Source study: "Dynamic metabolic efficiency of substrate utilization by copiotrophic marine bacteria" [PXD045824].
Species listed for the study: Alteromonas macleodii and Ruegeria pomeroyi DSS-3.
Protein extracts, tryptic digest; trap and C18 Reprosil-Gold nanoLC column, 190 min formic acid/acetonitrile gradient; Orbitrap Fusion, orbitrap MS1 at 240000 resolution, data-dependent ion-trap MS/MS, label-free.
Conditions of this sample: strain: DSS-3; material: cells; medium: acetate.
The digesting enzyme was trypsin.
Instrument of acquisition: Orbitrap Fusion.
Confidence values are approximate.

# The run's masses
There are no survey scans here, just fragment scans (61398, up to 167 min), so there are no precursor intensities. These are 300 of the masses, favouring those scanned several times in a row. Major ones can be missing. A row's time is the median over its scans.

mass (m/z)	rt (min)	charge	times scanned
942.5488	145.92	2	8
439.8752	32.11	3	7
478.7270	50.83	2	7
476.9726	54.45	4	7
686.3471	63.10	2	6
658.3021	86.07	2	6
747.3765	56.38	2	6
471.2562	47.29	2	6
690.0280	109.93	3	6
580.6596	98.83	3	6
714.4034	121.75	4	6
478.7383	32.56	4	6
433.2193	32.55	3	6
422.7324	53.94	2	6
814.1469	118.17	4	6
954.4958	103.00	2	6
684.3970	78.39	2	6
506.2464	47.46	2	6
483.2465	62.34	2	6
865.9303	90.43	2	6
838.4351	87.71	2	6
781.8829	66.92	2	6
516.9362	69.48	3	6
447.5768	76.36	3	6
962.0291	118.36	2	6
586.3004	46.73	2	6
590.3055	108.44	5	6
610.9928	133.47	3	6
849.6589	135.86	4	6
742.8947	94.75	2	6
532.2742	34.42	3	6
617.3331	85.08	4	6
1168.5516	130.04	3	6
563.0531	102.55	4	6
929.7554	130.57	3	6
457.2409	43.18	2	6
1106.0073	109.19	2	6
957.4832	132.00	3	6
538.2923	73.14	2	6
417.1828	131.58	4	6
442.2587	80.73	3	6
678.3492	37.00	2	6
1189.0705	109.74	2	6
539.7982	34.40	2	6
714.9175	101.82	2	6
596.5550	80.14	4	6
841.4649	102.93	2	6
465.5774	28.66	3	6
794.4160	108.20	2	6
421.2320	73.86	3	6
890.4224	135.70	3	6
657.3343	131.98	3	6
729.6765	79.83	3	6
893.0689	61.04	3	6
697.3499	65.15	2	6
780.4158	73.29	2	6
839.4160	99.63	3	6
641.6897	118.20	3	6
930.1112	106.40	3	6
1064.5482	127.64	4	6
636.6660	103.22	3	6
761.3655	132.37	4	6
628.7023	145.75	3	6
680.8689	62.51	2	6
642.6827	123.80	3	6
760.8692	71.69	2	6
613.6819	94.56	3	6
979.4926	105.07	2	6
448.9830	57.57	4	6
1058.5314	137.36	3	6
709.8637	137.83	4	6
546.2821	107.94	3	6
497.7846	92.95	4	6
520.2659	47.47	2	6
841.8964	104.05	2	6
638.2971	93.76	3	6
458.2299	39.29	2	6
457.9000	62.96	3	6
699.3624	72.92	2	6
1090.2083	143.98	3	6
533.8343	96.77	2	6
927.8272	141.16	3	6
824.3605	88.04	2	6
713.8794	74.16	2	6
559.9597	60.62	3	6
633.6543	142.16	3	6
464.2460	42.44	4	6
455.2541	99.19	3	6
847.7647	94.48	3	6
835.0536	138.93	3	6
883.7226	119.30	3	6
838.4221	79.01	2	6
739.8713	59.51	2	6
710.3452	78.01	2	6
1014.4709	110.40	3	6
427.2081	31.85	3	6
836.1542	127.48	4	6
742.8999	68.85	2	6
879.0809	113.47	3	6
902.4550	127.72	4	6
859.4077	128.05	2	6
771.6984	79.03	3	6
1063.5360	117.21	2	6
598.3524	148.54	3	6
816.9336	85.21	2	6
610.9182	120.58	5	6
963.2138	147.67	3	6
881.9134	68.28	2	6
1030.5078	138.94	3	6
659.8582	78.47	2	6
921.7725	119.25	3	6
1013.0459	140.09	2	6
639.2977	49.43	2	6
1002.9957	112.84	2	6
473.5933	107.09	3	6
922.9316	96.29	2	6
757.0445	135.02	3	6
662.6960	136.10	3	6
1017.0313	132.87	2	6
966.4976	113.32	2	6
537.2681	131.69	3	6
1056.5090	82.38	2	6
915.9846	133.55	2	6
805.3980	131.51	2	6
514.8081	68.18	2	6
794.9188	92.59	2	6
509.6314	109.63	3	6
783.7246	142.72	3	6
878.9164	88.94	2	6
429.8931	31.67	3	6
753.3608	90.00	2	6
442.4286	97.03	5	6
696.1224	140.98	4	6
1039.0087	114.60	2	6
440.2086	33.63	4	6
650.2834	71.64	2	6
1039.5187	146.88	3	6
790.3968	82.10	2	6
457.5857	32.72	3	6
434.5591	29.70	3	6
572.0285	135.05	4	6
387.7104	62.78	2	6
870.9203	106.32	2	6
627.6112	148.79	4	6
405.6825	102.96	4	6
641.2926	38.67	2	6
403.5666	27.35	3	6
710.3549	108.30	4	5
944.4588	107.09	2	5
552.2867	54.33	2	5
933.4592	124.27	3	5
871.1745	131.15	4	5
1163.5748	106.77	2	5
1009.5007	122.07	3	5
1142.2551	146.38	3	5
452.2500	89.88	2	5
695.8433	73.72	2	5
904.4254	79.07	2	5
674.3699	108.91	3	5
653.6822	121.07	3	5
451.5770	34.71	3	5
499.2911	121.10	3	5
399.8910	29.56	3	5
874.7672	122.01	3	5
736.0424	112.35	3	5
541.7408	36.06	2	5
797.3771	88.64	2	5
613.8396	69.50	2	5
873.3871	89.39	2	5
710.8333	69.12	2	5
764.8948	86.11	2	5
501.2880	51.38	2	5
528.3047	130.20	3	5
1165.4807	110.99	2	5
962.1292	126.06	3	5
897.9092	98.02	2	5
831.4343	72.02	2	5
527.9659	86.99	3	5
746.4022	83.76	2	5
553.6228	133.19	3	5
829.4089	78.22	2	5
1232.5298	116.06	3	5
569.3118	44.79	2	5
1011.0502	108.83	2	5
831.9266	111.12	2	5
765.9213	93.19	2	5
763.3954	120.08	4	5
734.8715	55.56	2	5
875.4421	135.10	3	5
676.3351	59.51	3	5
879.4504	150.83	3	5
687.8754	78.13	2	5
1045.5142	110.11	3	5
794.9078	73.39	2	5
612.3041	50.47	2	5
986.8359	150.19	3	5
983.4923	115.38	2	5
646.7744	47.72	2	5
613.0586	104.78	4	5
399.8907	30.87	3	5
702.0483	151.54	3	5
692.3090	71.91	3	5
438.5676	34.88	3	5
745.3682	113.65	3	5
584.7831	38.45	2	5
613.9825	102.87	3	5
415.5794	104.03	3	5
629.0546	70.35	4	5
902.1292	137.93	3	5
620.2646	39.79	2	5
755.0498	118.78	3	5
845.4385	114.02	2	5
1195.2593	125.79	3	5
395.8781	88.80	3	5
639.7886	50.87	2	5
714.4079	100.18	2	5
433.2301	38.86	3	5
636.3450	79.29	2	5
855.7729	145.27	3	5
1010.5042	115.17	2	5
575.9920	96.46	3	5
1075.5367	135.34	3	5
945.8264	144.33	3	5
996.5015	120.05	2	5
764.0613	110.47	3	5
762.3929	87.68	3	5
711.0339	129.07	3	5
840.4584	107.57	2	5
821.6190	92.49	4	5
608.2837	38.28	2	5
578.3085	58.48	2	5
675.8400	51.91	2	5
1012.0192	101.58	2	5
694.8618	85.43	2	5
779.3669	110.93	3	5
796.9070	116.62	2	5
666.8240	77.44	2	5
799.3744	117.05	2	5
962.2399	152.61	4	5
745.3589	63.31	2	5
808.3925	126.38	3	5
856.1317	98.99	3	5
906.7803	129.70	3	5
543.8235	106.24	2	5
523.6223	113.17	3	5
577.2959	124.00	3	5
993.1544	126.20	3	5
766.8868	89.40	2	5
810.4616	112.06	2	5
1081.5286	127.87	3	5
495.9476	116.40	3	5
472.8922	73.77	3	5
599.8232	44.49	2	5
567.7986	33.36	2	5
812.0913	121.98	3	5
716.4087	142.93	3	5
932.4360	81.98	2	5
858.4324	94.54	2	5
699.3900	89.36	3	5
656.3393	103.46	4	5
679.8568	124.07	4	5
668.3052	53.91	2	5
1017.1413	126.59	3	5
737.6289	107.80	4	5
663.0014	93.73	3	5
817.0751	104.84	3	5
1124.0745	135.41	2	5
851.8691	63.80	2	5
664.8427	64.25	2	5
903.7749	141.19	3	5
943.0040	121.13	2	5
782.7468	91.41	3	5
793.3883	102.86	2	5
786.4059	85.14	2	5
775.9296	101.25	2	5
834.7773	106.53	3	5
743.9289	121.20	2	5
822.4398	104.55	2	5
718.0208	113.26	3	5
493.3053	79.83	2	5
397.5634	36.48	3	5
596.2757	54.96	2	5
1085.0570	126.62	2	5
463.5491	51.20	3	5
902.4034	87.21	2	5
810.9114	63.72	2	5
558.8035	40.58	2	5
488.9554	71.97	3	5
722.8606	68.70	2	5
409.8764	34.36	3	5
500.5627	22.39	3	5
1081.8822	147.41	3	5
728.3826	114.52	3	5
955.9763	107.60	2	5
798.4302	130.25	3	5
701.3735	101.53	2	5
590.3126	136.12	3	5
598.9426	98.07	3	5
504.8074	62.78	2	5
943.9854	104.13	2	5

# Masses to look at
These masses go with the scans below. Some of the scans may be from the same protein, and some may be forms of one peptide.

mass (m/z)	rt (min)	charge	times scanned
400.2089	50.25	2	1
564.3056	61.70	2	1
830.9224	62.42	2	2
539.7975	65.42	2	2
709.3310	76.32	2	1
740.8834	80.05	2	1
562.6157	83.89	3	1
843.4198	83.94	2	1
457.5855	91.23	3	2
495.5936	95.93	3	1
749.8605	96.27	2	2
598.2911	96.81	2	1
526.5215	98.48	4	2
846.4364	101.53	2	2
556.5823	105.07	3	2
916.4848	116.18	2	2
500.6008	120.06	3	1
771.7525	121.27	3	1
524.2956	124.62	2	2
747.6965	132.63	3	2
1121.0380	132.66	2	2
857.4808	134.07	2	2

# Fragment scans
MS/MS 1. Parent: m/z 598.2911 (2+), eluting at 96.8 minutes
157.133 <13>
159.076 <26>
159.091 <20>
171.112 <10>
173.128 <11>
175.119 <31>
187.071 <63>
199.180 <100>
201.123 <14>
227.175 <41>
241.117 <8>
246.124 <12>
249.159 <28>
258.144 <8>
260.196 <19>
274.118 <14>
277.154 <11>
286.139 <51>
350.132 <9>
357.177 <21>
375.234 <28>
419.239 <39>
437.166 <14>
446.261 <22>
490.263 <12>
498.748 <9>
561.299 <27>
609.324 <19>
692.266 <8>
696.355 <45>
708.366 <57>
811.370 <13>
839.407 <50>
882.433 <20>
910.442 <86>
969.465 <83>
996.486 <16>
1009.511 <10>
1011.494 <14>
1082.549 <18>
Suggested sequence: DAVAMFADTVR (prob. 99%)
Peak assignments: {"159.076": "a(2)", "171.112": "int. AV", "173.128": "int. TV-CO", "175.119": "y(1)", "187.071": "b(2)", "201.123": "int. TV", "258.144": "a(3)", "286.139": "b(3)", "357.177": "b(4)", "375.234": "y(3)", "490.263": "y(4)", "561.299": "y(5)", "708.366": "y(6)", "839.407": "y(7)", "910.442": "y(8)", "1009.511": "y(9)"}
Another precursor seems to contribute: ILSWSYGEIK [z=2] - b(2) 227.175, y(2) 260.196, y(4) 446.261, y(5) 609.324, y(6) 696.355, y(7) 882.433, y(8) 969.465, y(9) 1082.549

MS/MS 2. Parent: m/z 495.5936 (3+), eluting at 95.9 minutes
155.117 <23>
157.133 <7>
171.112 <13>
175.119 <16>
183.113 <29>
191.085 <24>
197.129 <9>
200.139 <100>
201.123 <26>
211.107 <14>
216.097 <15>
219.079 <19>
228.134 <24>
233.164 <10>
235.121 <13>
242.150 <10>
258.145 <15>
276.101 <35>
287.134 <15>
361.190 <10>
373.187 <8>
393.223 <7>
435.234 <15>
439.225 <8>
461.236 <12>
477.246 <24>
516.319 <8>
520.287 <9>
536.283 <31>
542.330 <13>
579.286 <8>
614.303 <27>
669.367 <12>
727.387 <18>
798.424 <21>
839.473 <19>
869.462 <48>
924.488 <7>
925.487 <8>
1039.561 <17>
Suggested sequence: NLSMGIAALHSGWK (prob. 99%)
Peak assignments: {"171.112": "int. GI", "183.113": "int. LS-H2O", "191.085": "int. SM-CO", "200.139": "a(2)", "201.123": "int. LS", "211.107": "b(2)-NH3", "219.079": "int. SM", "228.134": "b(2)", "242.150": "int. GIA", "276.101": "int. SMG", "373.187": "y(3)-NH3", "393.223": "int. AALH", "435.234": "y(8) 2+", "477.246": "y(4)", "520.287": "y(10) 2+", "614.303": "y(5)", "727.387": "y(6)", "798.424": "y(7)", "869.462": "y(8)", "1039.561": "y(10)"}

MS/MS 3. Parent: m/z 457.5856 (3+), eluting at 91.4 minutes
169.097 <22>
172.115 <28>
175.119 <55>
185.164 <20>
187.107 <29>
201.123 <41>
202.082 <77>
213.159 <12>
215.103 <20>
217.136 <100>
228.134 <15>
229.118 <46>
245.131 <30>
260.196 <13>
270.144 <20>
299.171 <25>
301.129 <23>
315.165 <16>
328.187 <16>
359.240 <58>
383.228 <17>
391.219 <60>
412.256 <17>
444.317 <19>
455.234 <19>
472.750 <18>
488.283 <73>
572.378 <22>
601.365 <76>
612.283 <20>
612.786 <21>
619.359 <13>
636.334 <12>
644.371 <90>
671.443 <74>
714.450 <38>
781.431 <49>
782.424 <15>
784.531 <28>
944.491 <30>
Suggested sequence: VDLVYHGLDLAR (prob. 99%)
Peak assignments: {"175.119": "y(1)", "187.107": "a(2)", "215.103": "b(2)", "328.187": "b(3)", "359.240": "y(3)", "391.219": "y(7) 2+", "472.750": "y(8) 2+", "636.334": "y(11) 2+", "644.371": "y(6)", "781.431": "y(7)", "944.491": "y(8)"}
Another precursor seems to contribute: MLVQAILK [z=2] - b(2) 245.131, y(2) 260.196, y(4) 444.317, y(5) 572.378, y(6) 671.443, y(7) 784.531

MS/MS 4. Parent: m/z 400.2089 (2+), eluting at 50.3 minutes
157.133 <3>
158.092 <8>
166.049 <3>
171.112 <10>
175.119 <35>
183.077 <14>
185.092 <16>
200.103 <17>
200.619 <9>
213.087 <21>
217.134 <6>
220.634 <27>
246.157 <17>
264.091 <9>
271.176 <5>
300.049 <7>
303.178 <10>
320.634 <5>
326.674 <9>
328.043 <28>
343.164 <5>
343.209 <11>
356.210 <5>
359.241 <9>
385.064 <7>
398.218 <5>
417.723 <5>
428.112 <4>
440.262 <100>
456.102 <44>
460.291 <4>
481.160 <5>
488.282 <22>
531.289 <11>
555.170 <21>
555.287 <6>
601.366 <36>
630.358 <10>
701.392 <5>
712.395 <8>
Suggested sequence: FPDPPAR (prob. 99%)
Peak assignments: {"158.092": "y(1)-NH3", "175.119": "y(1)", "217.134": "a(2)", "220.634": "y(4) 2+", "246.157": "y(2)", "326.674": "y(6) 2+", "343.209": "y(3)", "440.262": "y(4)", "555.287": "y(5)"}

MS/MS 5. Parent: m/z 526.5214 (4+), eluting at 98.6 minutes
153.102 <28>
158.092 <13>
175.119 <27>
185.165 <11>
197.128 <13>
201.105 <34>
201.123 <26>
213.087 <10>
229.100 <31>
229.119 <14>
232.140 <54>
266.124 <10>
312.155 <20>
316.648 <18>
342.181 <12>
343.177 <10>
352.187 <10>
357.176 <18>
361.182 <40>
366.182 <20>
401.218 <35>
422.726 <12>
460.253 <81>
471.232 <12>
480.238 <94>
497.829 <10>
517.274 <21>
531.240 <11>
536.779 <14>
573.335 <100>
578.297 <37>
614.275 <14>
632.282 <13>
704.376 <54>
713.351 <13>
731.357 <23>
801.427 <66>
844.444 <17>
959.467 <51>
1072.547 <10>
Suggested sequence: AGHGHATVLDLTEPMLVEGR (prob. 99%)
Peak assignments: {"158.092": "y(1)-NH3", "175.119": "y(1)", "201.105": "int. PM-CO", "201.123": "int. TV", "229.100": "int. PM", "229.119": "int. LD", "232.140": "y(2)", "266.124": "b(3)", "316.648": "b(7) 2+", "342.181": "int. PML", "357.176": "b(8)-H2O 2+", "361.182": "y(3)", "366.182": "b(8) 2+", "401.218": "y(7) 2+", "422.726": "b(9) 2+", "460.253": "y(4)", "471.232": "b(10)-H2O 2+", "480.238": "b(10) 2+", "531.240": "b(6)", "536.779": "b(11) 2+", "573.335": "y(5)", "578.297": "b(12)-H2O 2+", "614.275": "b(7)-H2O", "704.376": "y(6)", "713.351": "b(8)-H2O", "731.357": "b(8)", "801.427": "y(7)", "844.444": "b(9)", "959.467": "b(10)", "1072.547": "b(11)"}

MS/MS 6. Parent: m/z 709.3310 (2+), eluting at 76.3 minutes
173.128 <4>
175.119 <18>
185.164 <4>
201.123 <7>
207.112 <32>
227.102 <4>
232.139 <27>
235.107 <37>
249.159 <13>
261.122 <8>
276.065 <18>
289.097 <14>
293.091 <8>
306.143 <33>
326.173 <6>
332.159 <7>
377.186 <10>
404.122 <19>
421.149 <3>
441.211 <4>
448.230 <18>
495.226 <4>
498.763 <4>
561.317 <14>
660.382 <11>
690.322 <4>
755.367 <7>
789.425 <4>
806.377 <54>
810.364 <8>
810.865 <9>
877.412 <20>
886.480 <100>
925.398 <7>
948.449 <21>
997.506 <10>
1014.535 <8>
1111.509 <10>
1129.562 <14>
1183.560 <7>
Suggested sequence: GAC[+57.0215]DQPEVIAAMR (prob. 99%)
Peak assignments: {"175.119": "y(1)", "289.097": "b(3)", "404.122": "b(4)", "448.230": "y(4)", "498.763": "y(9)-H2O 2+", "561.317": "y(5)", "660.382": "y(6)", "789.425": "y(7)", "886.480": "y(8)", "997.506": "y(9)-NH3", "1014.535": "y(9)", "1129.562": "y(10)"}

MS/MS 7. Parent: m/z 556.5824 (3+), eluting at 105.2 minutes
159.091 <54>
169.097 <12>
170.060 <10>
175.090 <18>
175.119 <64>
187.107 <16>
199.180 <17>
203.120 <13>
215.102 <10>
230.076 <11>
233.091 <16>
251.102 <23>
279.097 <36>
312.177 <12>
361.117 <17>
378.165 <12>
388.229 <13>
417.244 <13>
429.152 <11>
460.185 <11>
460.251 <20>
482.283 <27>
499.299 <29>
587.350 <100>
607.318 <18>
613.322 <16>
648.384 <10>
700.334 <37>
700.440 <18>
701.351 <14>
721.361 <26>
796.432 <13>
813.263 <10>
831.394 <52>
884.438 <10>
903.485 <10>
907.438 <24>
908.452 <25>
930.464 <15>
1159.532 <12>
Suggested sequence: YDVMNDVMSMGIHR (prob. 99%)
Peak assignments: {"175.119": "y(1)", "251.102": "a(2)", "279.097": "b(2)", "312.177": "y(2)", "361.117": "int. MND", "378.165": "b(3)", "460.185": "int. DVMN", "482.283": "y(4)", "613.322": "y(5)", "831.394": "y(7)", "930.464": "y(8)", "1159.532": "y(10)"}

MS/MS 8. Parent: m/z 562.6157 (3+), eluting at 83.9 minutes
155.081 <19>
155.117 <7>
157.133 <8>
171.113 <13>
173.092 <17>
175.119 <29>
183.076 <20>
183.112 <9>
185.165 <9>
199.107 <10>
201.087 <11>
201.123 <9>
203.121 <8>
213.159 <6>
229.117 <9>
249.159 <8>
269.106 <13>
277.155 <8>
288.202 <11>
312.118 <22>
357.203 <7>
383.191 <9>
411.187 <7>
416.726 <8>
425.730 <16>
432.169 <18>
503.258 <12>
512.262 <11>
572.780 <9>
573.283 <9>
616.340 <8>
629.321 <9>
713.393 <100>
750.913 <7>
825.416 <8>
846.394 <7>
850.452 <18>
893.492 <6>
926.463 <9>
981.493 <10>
Suggested sequence: EAEVIYMHPLVNDR (prob. 99%)
Peak assignments: {"173.092": "a(2)", "175.119": "y(1)", "183.076": "b(2)-H2O", "185.165": "int. VI-CO", "201.087": "b(2)", "201.123": "int. EV-CO", "213.159": "int. VI", "229.117": "int. EV", "249.159": "int. IY-CO", "269.106": "int. MH", "277.155": "int. IY", "312.118": "b(3)-H2O", "357.203": "y(6) 2+", "411.187": "b(4)-H2O", "416.726": "y(7)-H2O 2+", "425.730": "y(7) 2+", "432.169": "int. YMH", "503.258": "y(4)", "572.780": "y(9) 2+", "573.283": "y(9) 2+ isotope", "616.340": "y(5)", "629.321": "y(10) 2+", "713.393": "y(6)", "850.452": "y(7)", "981.493": "y(8)"}

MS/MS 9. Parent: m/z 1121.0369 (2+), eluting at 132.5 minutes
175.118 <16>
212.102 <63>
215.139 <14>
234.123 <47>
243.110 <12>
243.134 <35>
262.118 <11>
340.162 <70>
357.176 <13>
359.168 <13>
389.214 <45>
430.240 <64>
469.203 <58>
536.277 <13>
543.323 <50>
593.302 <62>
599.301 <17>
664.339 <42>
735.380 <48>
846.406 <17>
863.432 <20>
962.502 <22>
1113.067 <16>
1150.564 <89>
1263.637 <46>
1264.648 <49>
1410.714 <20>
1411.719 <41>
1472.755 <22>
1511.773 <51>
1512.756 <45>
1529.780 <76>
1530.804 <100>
Suggested sequence: NFPNQETFLGMVQAAGFGNAK (prob. 99%)
Peak assignments: {"212.102": "int. PN", "234.123": "a(2)", "243.110": "int. NQ", "262.118": "b(2)", "340.162": "int. PNQ", "359.168": "b(3)", "389.214": "y(4)", "469.203": "int. PNQE", "536.277": "y(5)", "593.302": "y(6)", "664.339": "y(7)", "735.380": "y(8)", "846.406": "y(9)-NH3", "863.432": "y(9)", "962.502": "y(10)", "1150.564": "y(12)", "1263.637": "y(13)", "1264.648": "y(13) isotope", "1410.714": "y(14)", "1511.773": "y(15)"}

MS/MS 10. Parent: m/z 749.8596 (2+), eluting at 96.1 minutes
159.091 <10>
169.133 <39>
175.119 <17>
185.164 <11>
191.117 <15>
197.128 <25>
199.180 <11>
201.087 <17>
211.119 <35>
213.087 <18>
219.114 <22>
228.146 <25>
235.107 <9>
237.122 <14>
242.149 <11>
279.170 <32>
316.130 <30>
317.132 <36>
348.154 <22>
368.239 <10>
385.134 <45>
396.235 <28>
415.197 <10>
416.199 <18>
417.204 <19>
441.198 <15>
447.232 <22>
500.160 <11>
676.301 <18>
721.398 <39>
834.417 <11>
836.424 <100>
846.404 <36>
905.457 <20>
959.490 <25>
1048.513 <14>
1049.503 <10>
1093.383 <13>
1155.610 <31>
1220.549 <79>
Suggested sequence: ARPAPLDDPDGDFL (prob. 90%)
Peak assignments: {"211.119": "b(2)-NH3", "228.146": "b(2)", "279.170": "y(2)", "368.239": "a(4)", "385.134": "int. DPDG", "396.235": "b(4)", "441.198": "int. PLDD", "721.398": "b(7)", "836.424": "b(8)", "1048.513": "b(10)", "1220.549": "b(12)"}

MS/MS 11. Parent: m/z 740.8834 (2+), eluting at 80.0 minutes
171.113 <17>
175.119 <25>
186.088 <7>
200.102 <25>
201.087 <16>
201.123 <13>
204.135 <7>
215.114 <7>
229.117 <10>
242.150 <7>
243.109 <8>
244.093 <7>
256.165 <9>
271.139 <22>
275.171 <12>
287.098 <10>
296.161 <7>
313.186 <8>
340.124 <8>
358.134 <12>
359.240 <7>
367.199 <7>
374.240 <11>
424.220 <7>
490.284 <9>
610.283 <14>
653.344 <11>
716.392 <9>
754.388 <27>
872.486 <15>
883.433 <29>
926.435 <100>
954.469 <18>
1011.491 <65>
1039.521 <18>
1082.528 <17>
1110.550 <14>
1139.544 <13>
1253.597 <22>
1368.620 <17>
Suggested sequence: AVAQALPGYAEAYR isolated at M+1 (prob. 90%)
Peak assignments: {"171.113": "b(2)", "175.119": "y(1)", "242.150": "b(3)", "271.139": "int. AQA", "313.186": "int. QAL", "424.220": "b(5)-NH3", "926.435": "y(8)", "1039.521": "y(9)", "1110.550": "y(10)"}

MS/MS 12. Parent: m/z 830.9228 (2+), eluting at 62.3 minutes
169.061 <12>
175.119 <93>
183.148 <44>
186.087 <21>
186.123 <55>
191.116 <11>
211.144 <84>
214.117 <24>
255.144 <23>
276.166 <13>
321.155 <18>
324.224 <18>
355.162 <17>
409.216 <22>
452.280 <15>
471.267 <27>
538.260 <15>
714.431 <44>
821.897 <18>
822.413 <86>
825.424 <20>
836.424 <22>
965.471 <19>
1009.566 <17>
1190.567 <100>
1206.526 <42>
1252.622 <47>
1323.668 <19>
Suggested sequence: NVTRPQEALNEAYR (prob. 99%)
Peak assignments: {"175.119": "y(1)", "186.123": "a(2)", "214.117": "b(2)", "321.155": "y(2)-NH3", "355.162": "int. PQE", "409.216": "y(3)", "471.267": "b(4)", "538.260": "y(4)", "822.413": "p-NH3 2+", "825.424": "b(7)", "836.424": "y(7)", "965.471": "y(8)", "1190.567": "y(10)", "1252.622": "b(11)", "1323.668": "b(12)"}

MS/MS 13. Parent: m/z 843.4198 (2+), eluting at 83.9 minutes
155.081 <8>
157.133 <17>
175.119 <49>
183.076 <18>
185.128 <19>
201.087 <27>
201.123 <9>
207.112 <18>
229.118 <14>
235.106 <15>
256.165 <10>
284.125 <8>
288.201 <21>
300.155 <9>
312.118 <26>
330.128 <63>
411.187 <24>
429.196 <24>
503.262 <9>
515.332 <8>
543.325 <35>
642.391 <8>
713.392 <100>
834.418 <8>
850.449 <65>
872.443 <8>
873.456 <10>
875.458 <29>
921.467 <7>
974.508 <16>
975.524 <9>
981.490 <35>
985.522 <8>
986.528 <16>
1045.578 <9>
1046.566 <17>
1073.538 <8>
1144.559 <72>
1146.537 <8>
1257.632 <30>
The same neutral mass as scan 8, in a different charge state and at about the same time. The peaks in common include scan 8's b(2), y(1), y(6), y(7) and y(8).
Suggested sequence: EAEVIYMHPLVNDR (prob. 99%)
Peak assignments: {"175.119": "y(1)", "183.076": "b(2)-H2O", "201.087": "b(2)", "201.123": "int. EV-CO", "229.118": "int. EV", "300.155": "int. AEV", "312.118": "b(3)-H2O", "330.128": "b(3)", "411.187": "b(4)-H2O", "429.196": "b(4)", "713.392": "y(6)", "834.418": "p-H2O 2+", "850.449": "y(7)", "981.490": "y(8)", "1144.559": "y(9)", "1257.632": "y(10)"}

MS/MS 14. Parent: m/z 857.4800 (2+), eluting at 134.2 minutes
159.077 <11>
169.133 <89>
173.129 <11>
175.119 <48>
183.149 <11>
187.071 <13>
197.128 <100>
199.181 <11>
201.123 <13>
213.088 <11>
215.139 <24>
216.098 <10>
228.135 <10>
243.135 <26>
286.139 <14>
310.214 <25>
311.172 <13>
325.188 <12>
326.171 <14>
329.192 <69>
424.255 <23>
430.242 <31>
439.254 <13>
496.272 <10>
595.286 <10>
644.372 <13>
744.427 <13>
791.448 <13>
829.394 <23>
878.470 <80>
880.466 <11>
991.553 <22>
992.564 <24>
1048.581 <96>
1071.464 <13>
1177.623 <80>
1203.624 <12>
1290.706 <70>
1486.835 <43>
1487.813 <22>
Suggested sequence: GGIPVLEGLSFTLTPGR (prob. 99%)
Peak assignments: {"159.077": "int. EG-CO", "169.133": "int. PV-CO", "173.129": "int. LS-CO", "175.119": "y(1)", "187.071": "int. EG", "197.128": "int. PV", "201.123": "int. LS", "215.139": "int. TL", "228.135": "b(3)", "243.135": "int. LE", "310.214": "int. IPV", "325.188": "b(4)", "329.192": "y(3)", "424.255": "b(5)", "430.242": "y(4)", "439.254": "int. PVLE", "644.372": "y(6)", "791.448": "y(7)", "878.470": "y(8)", "991.553": "y(9)", "992.564": "y(9) isotope", "1048.581": "y(10)", "1177.623": "y(11)", "1290.706": "y(12)", "1486.835": "y(14)"}

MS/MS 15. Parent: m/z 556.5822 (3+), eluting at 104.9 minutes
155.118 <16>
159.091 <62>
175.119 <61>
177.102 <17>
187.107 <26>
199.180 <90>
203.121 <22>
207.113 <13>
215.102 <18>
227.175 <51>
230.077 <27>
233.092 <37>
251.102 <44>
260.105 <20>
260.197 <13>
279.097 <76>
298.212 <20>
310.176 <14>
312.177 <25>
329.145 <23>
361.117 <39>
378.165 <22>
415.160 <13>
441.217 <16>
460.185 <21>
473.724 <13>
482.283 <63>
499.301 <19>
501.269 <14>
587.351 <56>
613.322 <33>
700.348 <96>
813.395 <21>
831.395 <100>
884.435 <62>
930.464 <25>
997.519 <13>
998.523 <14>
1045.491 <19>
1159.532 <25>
The same precursor as scan 7 and at about the same time. Recurring here: that scan's b(3), y(1), y(2), y(4), y(5), y(7), y(8) and y(10).
Suggested sequence: YDVMNDVMSMGIHR (prob. 99%)
Peak assignments: {"175.119": "y(1)", "187.107": "int. DV-CO", "215.102": "int. DV", "230.077": "int. ND", "251.102": "a(2)", "279.097": "b(2)", "312.177": "y(2)", "329.145": "int. NDV", "361.117": "int. MND", "378.165": "b(3)", "460.185": "int. DVMN", "482.283": "y(4)", "613.322": "y(5)", "700.348": "y(6)", "831.395": "y(7)", "930.464": "y(8)", "1045.491": "y(9)", "1159.532": "y(10)"}

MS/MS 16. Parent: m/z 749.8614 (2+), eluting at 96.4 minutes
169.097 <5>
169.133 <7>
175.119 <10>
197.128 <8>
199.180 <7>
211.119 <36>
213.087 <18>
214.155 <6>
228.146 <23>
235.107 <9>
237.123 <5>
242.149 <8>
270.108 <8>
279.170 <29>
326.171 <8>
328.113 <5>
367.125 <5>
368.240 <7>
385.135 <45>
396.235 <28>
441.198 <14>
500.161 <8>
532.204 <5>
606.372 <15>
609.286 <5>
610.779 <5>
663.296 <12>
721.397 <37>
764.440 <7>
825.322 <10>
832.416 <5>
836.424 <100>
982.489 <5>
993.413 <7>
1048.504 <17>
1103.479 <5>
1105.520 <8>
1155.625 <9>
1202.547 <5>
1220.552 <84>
Same precursor as scan 10 and at about the same time. Recurring here: that scan's b(2), b(4), b(7), b(8), b(10), b(12) and y(2).
Suggested sequence: ARPAPLDDPDGDFL (prob. 99%)
Peak assignments: {"169.097": "int. PA", "211.119": "b(2)-NH3", "213.087": "int. DP", "228.146": "b(2)", "270.108": "int. PDG", "279.170": "y(2)", "326.171": "int. PLD", "328.113": "int. DDP", "368.240": "a(4)", "385.135": "int. DPDG", "396.235": "b(4)", "441.198": "int. PLDD", "532.204": "int. PDGDF", "606.372": "b(6)", "609.286": "int. PAPLDD", "610.779": "b(12) 2+", "663.296": "y(6)", "721.397": "b(7)", "836.424": "b(8)", "1048.504": "b(10)", "1103.479": "y(10)", "1105.520": "b(11)", "1202.547": "b(12)-H2O", "1220.552": "b(12)"}

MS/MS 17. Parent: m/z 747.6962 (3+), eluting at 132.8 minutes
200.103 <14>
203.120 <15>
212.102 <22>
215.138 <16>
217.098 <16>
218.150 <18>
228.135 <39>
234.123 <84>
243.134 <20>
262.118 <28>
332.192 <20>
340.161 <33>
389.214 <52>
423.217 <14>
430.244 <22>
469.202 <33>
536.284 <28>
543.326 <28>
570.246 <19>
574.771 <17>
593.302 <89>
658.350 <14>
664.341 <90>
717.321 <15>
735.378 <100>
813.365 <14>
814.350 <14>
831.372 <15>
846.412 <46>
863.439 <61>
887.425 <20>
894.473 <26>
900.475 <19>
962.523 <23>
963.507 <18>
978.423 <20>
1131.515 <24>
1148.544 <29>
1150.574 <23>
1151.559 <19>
The same neutral mass as scan 9, at another charge and at about the same time. Recurring here: that scan's b(2), y(4), y(5), y(6), y(7), y(8), y(9) and y(12).
Suggested sequence: NFPNQETFLGMVQAAGFGNAK (prob. 99%)
Peak assignments: {"200.103": "int. QA", "212.102": "int. PN", "218.150": "y(2)", "228.135": "int. VQ", "234.123": "a(2)", "262.118": "b(2)", "332.192": "y(3)", "340.161": "int. PNQ", "389.214": "y(4)", "469.202": "int. PNQE", "536.284": "y(5)", "593.302": "y(6)", "664.341": "y(7)", "717.321": "int. PNQETF", "735.378": "y(8)", "831.372": "b(7)", "846.412": "y(9)-NH3", "863.439": "y(9)", "978.423": "b(8)", "1131.515": "b(10)-NH3", "1148.544": "b(10)", "1150.574": "y(12)"}

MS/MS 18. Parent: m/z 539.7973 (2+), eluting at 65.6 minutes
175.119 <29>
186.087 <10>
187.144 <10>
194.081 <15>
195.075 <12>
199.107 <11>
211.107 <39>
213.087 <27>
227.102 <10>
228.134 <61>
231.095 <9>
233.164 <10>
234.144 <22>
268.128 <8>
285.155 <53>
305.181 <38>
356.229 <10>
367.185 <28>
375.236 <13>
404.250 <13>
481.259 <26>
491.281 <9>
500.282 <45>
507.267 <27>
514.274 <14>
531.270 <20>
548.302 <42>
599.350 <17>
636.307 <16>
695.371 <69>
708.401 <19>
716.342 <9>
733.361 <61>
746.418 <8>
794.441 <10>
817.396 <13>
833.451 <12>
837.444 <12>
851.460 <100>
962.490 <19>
Suggested sequence: VQGVFGSVASK (prob. 99%)
Peak assignments: {"186.087": "int. QG", "211.107": "b(2)-NH3", "228.134": "b(2)", "234.144": "y(2)", "268.128": "b(3)-NH3", "285.155": "b(3)", "305.181": "y(3)", "404.250": "y(4)", "481.259": "y(10)-H2O 2+", "491.281": "y(5)", "548.302": "y(6)", "695.371": "y(7)", "794.441": "y(8)", "833.451": "y(9)-H2O", "851.460": "y(9)", "962.490": "y(10)-NH3"}

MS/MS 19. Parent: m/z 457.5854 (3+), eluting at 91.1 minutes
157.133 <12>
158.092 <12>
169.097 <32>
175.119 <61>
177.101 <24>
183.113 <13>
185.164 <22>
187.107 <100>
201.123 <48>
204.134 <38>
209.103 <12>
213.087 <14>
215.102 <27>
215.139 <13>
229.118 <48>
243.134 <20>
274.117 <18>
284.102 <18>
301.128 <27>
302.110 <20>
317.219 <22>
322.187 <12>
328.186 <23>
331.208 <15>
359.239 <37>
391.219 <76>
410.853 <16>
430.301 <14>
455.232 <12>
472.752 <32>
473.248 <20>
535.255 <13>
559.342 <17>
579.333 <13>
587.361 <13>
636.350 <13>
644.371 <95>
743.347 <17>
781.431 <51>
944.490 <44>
The same precursor as scan 3 and at about the same time. Shared peaks include scan 3's b(3), y(1), y(3), y(6), y(7), y(7) 2+, y(8) and y(8) 2+.
Suggested sequence: VDLVYHGLDLAR (prob. 99%)
Peak assignments: {"158.092": "y(1)-NH3", "175.119": "y(1)", "187.107": "a(2)", "201.123": "int. DL-CO", "215.102": "b(2)", "229.118": "int. DL", "301.128": "int. YH", "328.186": "b(3)", "359.239": "y(3)", "391.219": "y(7) 2+", "472.752": "y(8) 2+", "644.371": "y(6)", "781.431": "y(7)", "944.490": "y(8)"}

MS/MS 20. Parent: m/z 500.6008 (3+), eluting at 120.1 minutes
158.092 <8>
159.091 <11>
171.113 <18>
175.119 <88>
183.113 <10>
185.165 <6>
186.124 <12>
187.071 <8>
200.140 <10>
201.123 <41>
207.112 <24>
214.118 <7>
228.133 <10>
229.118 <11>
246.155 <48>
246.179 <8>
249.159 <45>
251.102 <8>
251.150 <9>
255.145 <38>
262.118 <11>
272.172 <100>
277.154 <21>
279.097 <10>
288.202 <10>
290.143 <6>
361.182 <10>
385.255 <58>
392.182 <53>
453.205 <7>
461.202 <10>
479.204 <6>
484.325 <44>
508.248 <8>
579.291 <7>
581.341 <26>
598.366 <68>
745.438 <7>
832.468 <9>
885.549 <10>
Suggested sequence: LYDLYSFNVIPR (prob. 99%)
Peak assignments: {"158.092": "y(1)-NH3", "175.119": "y(1)", "186.124": "int. NV-CO", "201.123": "int. DL-CO", "214.118": "int. NV", "229.118": "int. DL", "249.159": "a(2)", "251.102": "int. YS", "255.145": "y(2)-NH3", "262.118": "int. FN", "272.172": "y(2)", "277.154": "b(2)", "279.097": "int. YD", "385.255": "y(3)", "392.182": "b(3)", "484.325": "y(4)", "581.341": "y(5)-NH3", "598.366": "y(5)", "745.438": "y(6)", "832.468": "y(7)"}

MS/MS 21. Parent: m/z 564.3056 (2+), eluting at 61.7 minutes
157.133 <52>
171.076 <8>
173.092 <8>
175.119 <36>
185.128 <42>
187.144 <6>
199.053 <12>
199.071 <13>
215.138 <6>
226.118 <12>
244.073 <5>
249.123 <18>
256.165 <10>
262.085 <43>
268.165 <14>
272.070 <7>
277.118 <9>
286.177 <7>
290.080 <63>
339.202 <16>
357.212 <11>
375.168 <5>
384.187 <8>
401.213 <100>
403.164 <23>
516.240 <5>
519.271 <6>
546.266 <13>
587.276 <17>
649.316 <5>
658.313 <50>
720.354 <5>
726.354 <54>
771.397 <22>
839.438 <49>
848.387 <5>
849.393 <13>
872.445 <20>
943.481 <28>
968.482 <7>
Suggested sequence: AIATLAADPER (prob. 99%)
Peak assignments: {"157.133": "a(2)", "173.092": "int. AT", "175.119": "y(1)", "185.128": "b(2)", "187.144": "int. TL-CO", "215.138": "int. TL", "256.165": "b(3)", "268.165": "int. IAT-H2O", "286.177": "int. IAT", "339.202": "b(4)-H2O", "357.212": "b(4)", "384.187": "y(3)-NH3", "401.213": "y(3)", "516.240": "y(4)", "587.276": "y(5)", "658.313": "y(6)", "771.397": "y(7)", "872.445": "y(8)", "943.481": "y(9)"}
Another precursor seems to contribute: C[+57.0215]EIYPQYR [z=2] - b(2) 290.080, b(3) 403.164, y(5) 726.354, y(6) 839.438, y(7) 968.482

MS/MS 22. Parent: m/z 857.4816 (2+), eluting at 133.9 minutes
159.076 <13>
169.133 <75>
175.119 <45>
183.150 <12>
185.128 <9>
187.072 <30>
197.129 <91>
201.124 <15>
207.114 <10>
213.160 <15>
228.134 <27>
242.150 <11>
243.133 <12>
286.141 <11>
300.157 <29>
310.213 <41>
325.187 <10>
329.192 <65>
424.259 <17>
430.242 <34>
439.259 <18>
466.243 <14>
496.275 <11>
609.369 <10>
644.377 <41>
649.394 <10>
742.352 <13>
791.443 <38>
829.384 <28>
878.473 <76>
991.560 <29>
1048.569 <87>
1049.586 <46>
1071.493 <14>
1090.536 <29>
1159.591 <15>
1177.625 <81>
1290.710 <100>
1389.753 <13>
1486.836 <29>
The same precursor as scan 14 and at about the same time. The peaks in common include that scan's y(6), y(7), y(8), y(9), y(10), y(11), y(12) and y(14).
Suggested sequence: GGIPVLEGLSFTLTPGR (prob. 99%)
Peak assignments: {"159.076": "int. EG-CO", "169.133": "int. PV-CO", "175.119": "y(1)", "187.072": "int. EG", "197.129": "int. PV", "201.124": "int. LS", "213.160": "int. VL", "228.134": "b(3)", "243.133": "int. LE", "300.157": "int. LEG", "310.213": "int. IPV", "325.187": "b(4)", "329.192": "y(3)", "424.259": "b(5)", "430.242": "y(4)", "439.259": "int. PVLE", "496.275": "y(9) 2+", "644.377": "y(6)", "791.443": "y(7)", "878.473": "y(8)", "991.560": "y(9)", "1048.569": "y(10)", "1159.591": "y(11)-H2O", "1177.625": "y(11)", "1290.710": "y(12)", "1389.753": "y(13)", "1486.836": "y(14)"}

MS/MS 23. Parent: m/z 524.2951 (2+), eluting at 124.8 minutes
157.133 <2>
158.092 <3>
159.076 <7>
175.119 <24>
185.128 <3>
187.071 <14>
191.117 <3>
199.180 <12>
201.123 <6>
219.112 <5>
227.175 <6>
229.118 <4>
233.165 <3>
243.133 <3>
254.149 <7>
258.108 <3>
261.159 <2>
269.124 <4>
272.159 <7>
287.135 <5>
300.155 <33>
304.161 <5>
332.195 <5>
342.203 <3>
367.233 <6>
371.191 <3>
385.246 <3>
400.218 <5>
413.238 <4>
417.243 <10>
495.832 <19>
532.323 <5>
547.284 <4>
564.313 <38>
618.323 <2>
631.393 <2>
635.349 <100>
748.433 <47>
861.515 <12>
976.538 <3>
Suggested sequence: ADLLAFLER (prob. 99%)
Peak assignments: {"157.133": "int. LA-CO", "158.092": "y(1)-NH3", "159.076": "a(2)", "175.119": "y(1)", "185.128": "int. LA", "187.071": "b(2)", "191.117": "int. AF-CO", "199.180": "int. LL-CO", "201.123": "int. DL-CO", "219.112": "int. AF", "227.175": "int. LL", "229.118": "int. DL", "233.165": "int. FL-CO", "243.133": "int. LE", "261.159": "int. FL", "272.159": "a(3)", "287.135": "y(2)-NH3", "300.155": "b(3)", "304.161": "y(2)", "332.195": "int. LAF", "342.203": "int. DLL", "385.246": "a(4)", "400.218": "y(3)-NH3", "413.238": "b(4)", "417.243": "y(3)", "547.284": "y(4)-NH3", "564.313": "y(4)", "618.323": "y(5)-NH3", "635.349": "y(5)", "748.433": "y(6)", "861.515": "y(7)", "976.538": "y(8)"}

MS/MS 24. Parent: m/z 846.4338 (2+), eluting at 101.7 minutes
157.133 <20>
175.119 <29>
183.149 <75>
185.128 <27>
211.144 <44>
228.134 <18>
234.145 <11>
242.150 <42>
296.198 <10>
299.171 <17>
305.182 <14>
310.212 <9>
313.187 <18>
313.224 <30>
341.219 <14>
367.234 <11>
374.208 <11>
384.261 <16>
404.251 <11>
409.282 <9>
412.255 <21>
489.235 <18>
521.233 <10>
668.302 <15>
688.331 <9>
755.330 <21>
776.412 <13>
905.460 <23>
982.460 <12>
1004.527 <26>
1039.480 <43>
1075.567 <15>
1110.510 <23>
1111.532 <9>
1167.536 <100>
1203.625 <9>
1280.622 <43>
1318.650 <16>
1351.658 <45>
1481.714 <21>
Suggested sequence: ALGVALGAGNLSFGSSDR (prob. 90%)
Peak assignments: {"157.133": "a(2)", "175.119": "y(1)", "185.128": "b(2)", "228.134": "int. NL", "242.150": "b(3)", "299.171": "int. LGAG", "313.187": "int. ALGA", "313.224": "a(4)", "341.219": "b(4)", "384.261": "a(5)", "412.255": "b(5)", "521.233": "y(5)", "668.302": "y(6)", "755.330": "y(7)", "982.460": "y(9)", "1039.480": "y(10)", "1110.510": "y(11)", "1167.536": "y(12)", "1280.622": "y(13)", "1351.658": "y(14)"}

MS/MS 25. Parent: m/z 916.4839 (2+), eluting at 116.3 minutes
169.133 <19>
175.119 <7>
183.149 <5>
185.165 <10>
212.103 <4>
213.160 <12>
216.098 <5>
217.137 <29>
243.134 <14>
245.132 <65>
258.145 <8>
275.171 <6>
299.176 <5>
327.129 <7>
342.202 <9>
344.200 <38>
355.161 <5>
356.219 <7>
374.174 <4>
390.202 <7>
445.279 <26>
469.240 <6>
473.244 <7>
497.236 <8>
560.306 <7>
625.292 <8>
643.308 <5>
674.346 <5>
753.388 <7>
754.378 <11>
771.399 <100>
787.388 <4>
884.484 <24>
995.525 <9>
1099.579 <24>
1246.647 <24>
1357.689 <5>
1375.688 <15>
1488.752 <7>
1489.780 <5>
Suggested sequence: LMVLEFSQLPNDGLQK (prob. 99%)
Peak assignments: {"185.165": "int. VL-CO", "212.103": "int. PN", "213.160": "int. VL", "216.098": "int. SQ", "217.137": "a(2)", "243.134": "int. LE", "245.132": "b(2)", "258.145": "y(2)-NH3", "275.171": "y(2)", "327.129": "int. PND", "342.202": "int. VLE", "344.200": "b(3)", "390.202": "int. LEF", "445.279": "y(4)", "473.244": "int. MVLE", "497.236": "int. PNDGL", "560.306": "y(5)", "625.292": "int. PNDGLQ", "674.346": "y(6)", "753.388": "y(7)-H2O", "754.378": "y(7)-NH3", "771.399": "y(7)", "884.484": "y(8)", "995.525": "y(9)-NH3", "1099.579": "y(10)", "1246.647": "y(11)", "1357.689": "y(12)-H2O", "1375.688": "y(12)"}

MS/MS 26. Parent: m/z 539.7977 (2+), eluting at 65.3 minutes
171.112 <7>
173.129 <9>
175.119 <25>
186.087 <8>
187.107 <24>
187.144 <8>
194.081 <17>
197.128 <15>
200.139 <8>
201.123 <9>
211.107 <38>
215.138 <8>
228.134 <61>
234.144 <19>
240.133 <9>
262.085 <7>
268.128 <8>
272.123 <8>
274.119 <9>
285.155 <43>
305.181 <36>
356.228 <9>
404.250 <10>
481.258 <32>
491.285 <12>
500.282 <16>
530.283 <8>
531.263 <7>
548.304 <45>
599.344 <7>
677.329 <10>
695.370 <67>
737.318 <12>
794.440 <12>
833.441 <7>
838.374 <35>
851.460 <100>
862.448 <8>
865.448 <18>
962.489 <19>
The same precursor as scan 18 and at about the same time. Recurring here: that scan's y(2), y(3), y(4), y(5), y(6), y(7), y(8) and y(9).
Suggested sequence: VQGVFGSVASK (prob. 99%)
Peak assignments: {"171.112": "int. VA", "186.087": "int. QG", "187.107": "int. SV", "200.139": "a(2)", "211.107": "b(2)-NH3", "228.134": "b(2)", "234.144": "y(2)", "268.128": "b(3)-NH3", "285.155": "b(3)", "305.181": "y(3)", "404.250": "y(4)", "481.258": "y(10)-H2O 2+", "491.285": "y(5)", "548.304": "y(6)", "695.370": "y(7)", "794.440": "y(8)", "851.460": "y(9)", "962.489": "y(10)-NH3"}

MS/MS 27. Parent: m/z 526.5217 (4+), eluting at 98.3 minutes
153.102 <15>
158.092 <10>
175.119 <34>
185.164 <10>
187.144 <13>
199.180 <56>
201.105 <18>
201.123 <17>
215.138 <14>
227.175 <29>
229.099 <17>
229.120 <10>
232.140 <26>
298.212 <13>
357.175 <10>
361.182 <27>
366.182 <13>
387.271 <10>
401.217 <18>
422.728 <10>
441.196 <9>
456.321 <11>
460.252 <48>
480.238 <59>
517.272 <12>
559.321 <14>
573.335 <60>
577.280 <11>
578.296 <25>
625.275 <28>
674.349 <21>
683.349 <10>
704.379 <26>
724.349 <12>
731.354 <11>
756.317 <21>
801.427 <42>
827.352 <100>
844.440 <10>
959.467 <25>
The same precursor as scan 5 and at about the same time. The peaks in common include scan 5's y(1), y(2), y(3), y(4), y(5), y(6), y(7) and y(7) 2+.
Suggested sequence: AGHGHATVLDLTEPMLVEGR (prob. 99%)
Peak assignments: {"158.092": "y(1)-NH3", "175.119": "y(1)", "187.144": "int. LT-CO", "201.105": "int. PM-CO", "201.123": "int. TV", "215.138": "int. LT", "229.099": "int. PM", "229.120": "int. LD", "232.140": "y(2)", "357.175": "b(8)-H2O 2+", "361.182": "y(3)", "366.182": "b(8) 2+", "401.217": "y(7) 2+", "422.728": "b(9) 2+", "460.252": "y(4)", "480.238": "b(10) 2+", "573.335": "y(5)", "578.296": "b(12)-H2O 2+", "704.379": "y(6)", "731.354": "b(8)", "801.427": "y(7)", "844.440": "b(9)", "959.467": "b(10)"}
Another precursor seems to contribute: LIAMGFMDR [z=2] - b(2) 227.175, b(3) 298.212, y(5) 625.275, y(6) 756.317, y(7) 827.352

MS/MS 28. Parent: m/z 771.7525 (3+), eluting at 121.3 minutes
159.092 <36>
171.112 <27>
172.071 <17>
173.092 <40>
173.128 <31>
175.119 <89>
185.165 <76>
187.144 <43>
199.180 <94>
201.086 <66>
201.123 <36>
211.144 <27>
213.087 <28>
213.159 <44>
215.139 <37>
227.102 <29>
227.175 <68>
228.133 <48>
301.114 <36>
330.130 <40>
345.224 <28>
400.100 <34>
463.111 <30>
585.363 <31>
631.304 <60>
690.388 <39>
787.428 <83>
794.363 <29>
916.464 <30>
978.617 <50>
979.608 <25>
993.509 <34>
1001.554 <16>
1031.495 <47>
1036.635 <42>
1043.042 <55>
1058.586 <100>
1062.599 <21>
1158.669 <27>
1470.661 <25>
Suggested sequence: LLVTGRPIWMLDEPTVSLDR isolated at M+2 (prob. 90%)
Peak assignments: {"159.092": "imm. W", "175.119": "y(1)", "199.180": "a(2)", "227.175": "b(2)", "787.428": "y(7)", "916.464": "y(8)", "993.509": "y(17) 2+", "1031.495": "y(9)", "1036.635": "b(9)", "1043.042": "y(18) 2+"}

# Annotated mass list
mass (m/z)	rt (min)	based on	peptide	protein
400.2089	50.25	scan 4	FPDPPAR	Glycosyl transferase, group 1 family protein (Q5LVZ0)
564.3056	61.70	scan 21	AIATLAADPER	Glycosyl transferase, group 1 family protein (Q5LVZ0)
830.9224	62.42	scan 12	NVTRPQEALNEAYR	ubiE
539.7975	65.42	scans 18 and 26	VQGVFGSVASK	ubiE
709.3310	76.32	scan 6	GAC[+57.0215]DQPEVIAAMR	Glycosyl transferase, group 1 family protein (Q5LVZ0)
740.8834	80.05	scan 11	AVAQALPGYAEAYR isolated at M+1	Glycosyl transferase, group 1 family protein (Q5LVZ0)
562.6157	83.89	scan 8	EAEVIYMHPLVNDR	YbaK/prolyl-tRNA synthetase domain protein (Q5LNG3)
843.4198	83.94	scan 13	EAEVIYMHPLVNDR	YbaK/prolyl-tRNA synthetase domain protein (Q5LNG3)
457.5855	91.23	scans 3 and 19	VDLVYHGLDLAR	Glycosyl transferase, group 1 family protein (Q5LVZ0)
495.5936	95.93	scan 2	NLSMGIAALHSGWK	ubiE
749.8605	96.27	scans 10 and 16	ARPAPLDDPDGDFL	ccmA
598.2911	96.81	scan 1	DAVAMFADTVR	ccmA
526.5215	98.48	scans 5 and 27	AGHGHATVLDLTEPMLVEGR	ubiE
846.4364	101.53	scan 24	ALGVALGAGNLSFGSSDR	YbaK/prolyl-tRNA synthetase domain protein (Q5LNG3)
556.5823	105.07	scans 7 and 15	YDVMNDVMSMGIHR	ubiE
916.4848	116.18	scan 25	LMVLEFSQLPNDGLQK	ubiE
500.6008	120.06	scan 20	LYDLYSFNVIPR	ubiE
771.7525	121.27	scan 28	LLVTGRPIWMLDEPTVSLDR isolated at M+2	ccmA
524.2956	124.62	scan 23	ADLLAFLER	YbaK/prolyl-tRNA synthetase domain protein (Q5LNG3)
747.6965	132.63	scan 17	NFPNQETFLGMVQAAGFGNAK	ubiE
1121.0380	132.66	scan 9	NFPNQETFLGMVQAAGFGNAK	ubiE
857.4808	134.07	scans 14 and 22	GGIPVLEGLSFTLTPGR	ccmA

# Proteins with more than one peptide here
- Scans 1, 10, 14, 16, 22 and 28: 4 peptides of Cytochrome c biogenesis ATP-binding export protein CcmA (ccmA, Q5LR15). These scans cover residues 13-29, 130-160 and 191-204 of its 204 residues.
- Scans 2, 5, 7, 9, 12, 15, 17, 18, 20, 25, 26 and 27: 8 peptides of Ubiquinone/menaquinone biosynthesis C-methyltransferase UbiE (ubiE, Q5LWU0). These scans cover residues 32-56, 92-111, 151-164, 172-199, 220-240 and 243-256 of its 257 residues.
- Scans 3, 4, 6, 11, 19 and 21: 5 peptides of Glycosyl transferase, group 1 family protein (SPO0554, Q5LVZ0). These scans cover residues 80-93, 203-221, 291-303 and 368-378 of its 414 residues.
- Scans 8, 13, 23 and 24: 3 peptides of YbaK/prolyl-tRNA synthetase domain protein (SPO3242, Q5LNG3). These scans cover residues 93-110, 145-158 and 165-173 of its 187 residues.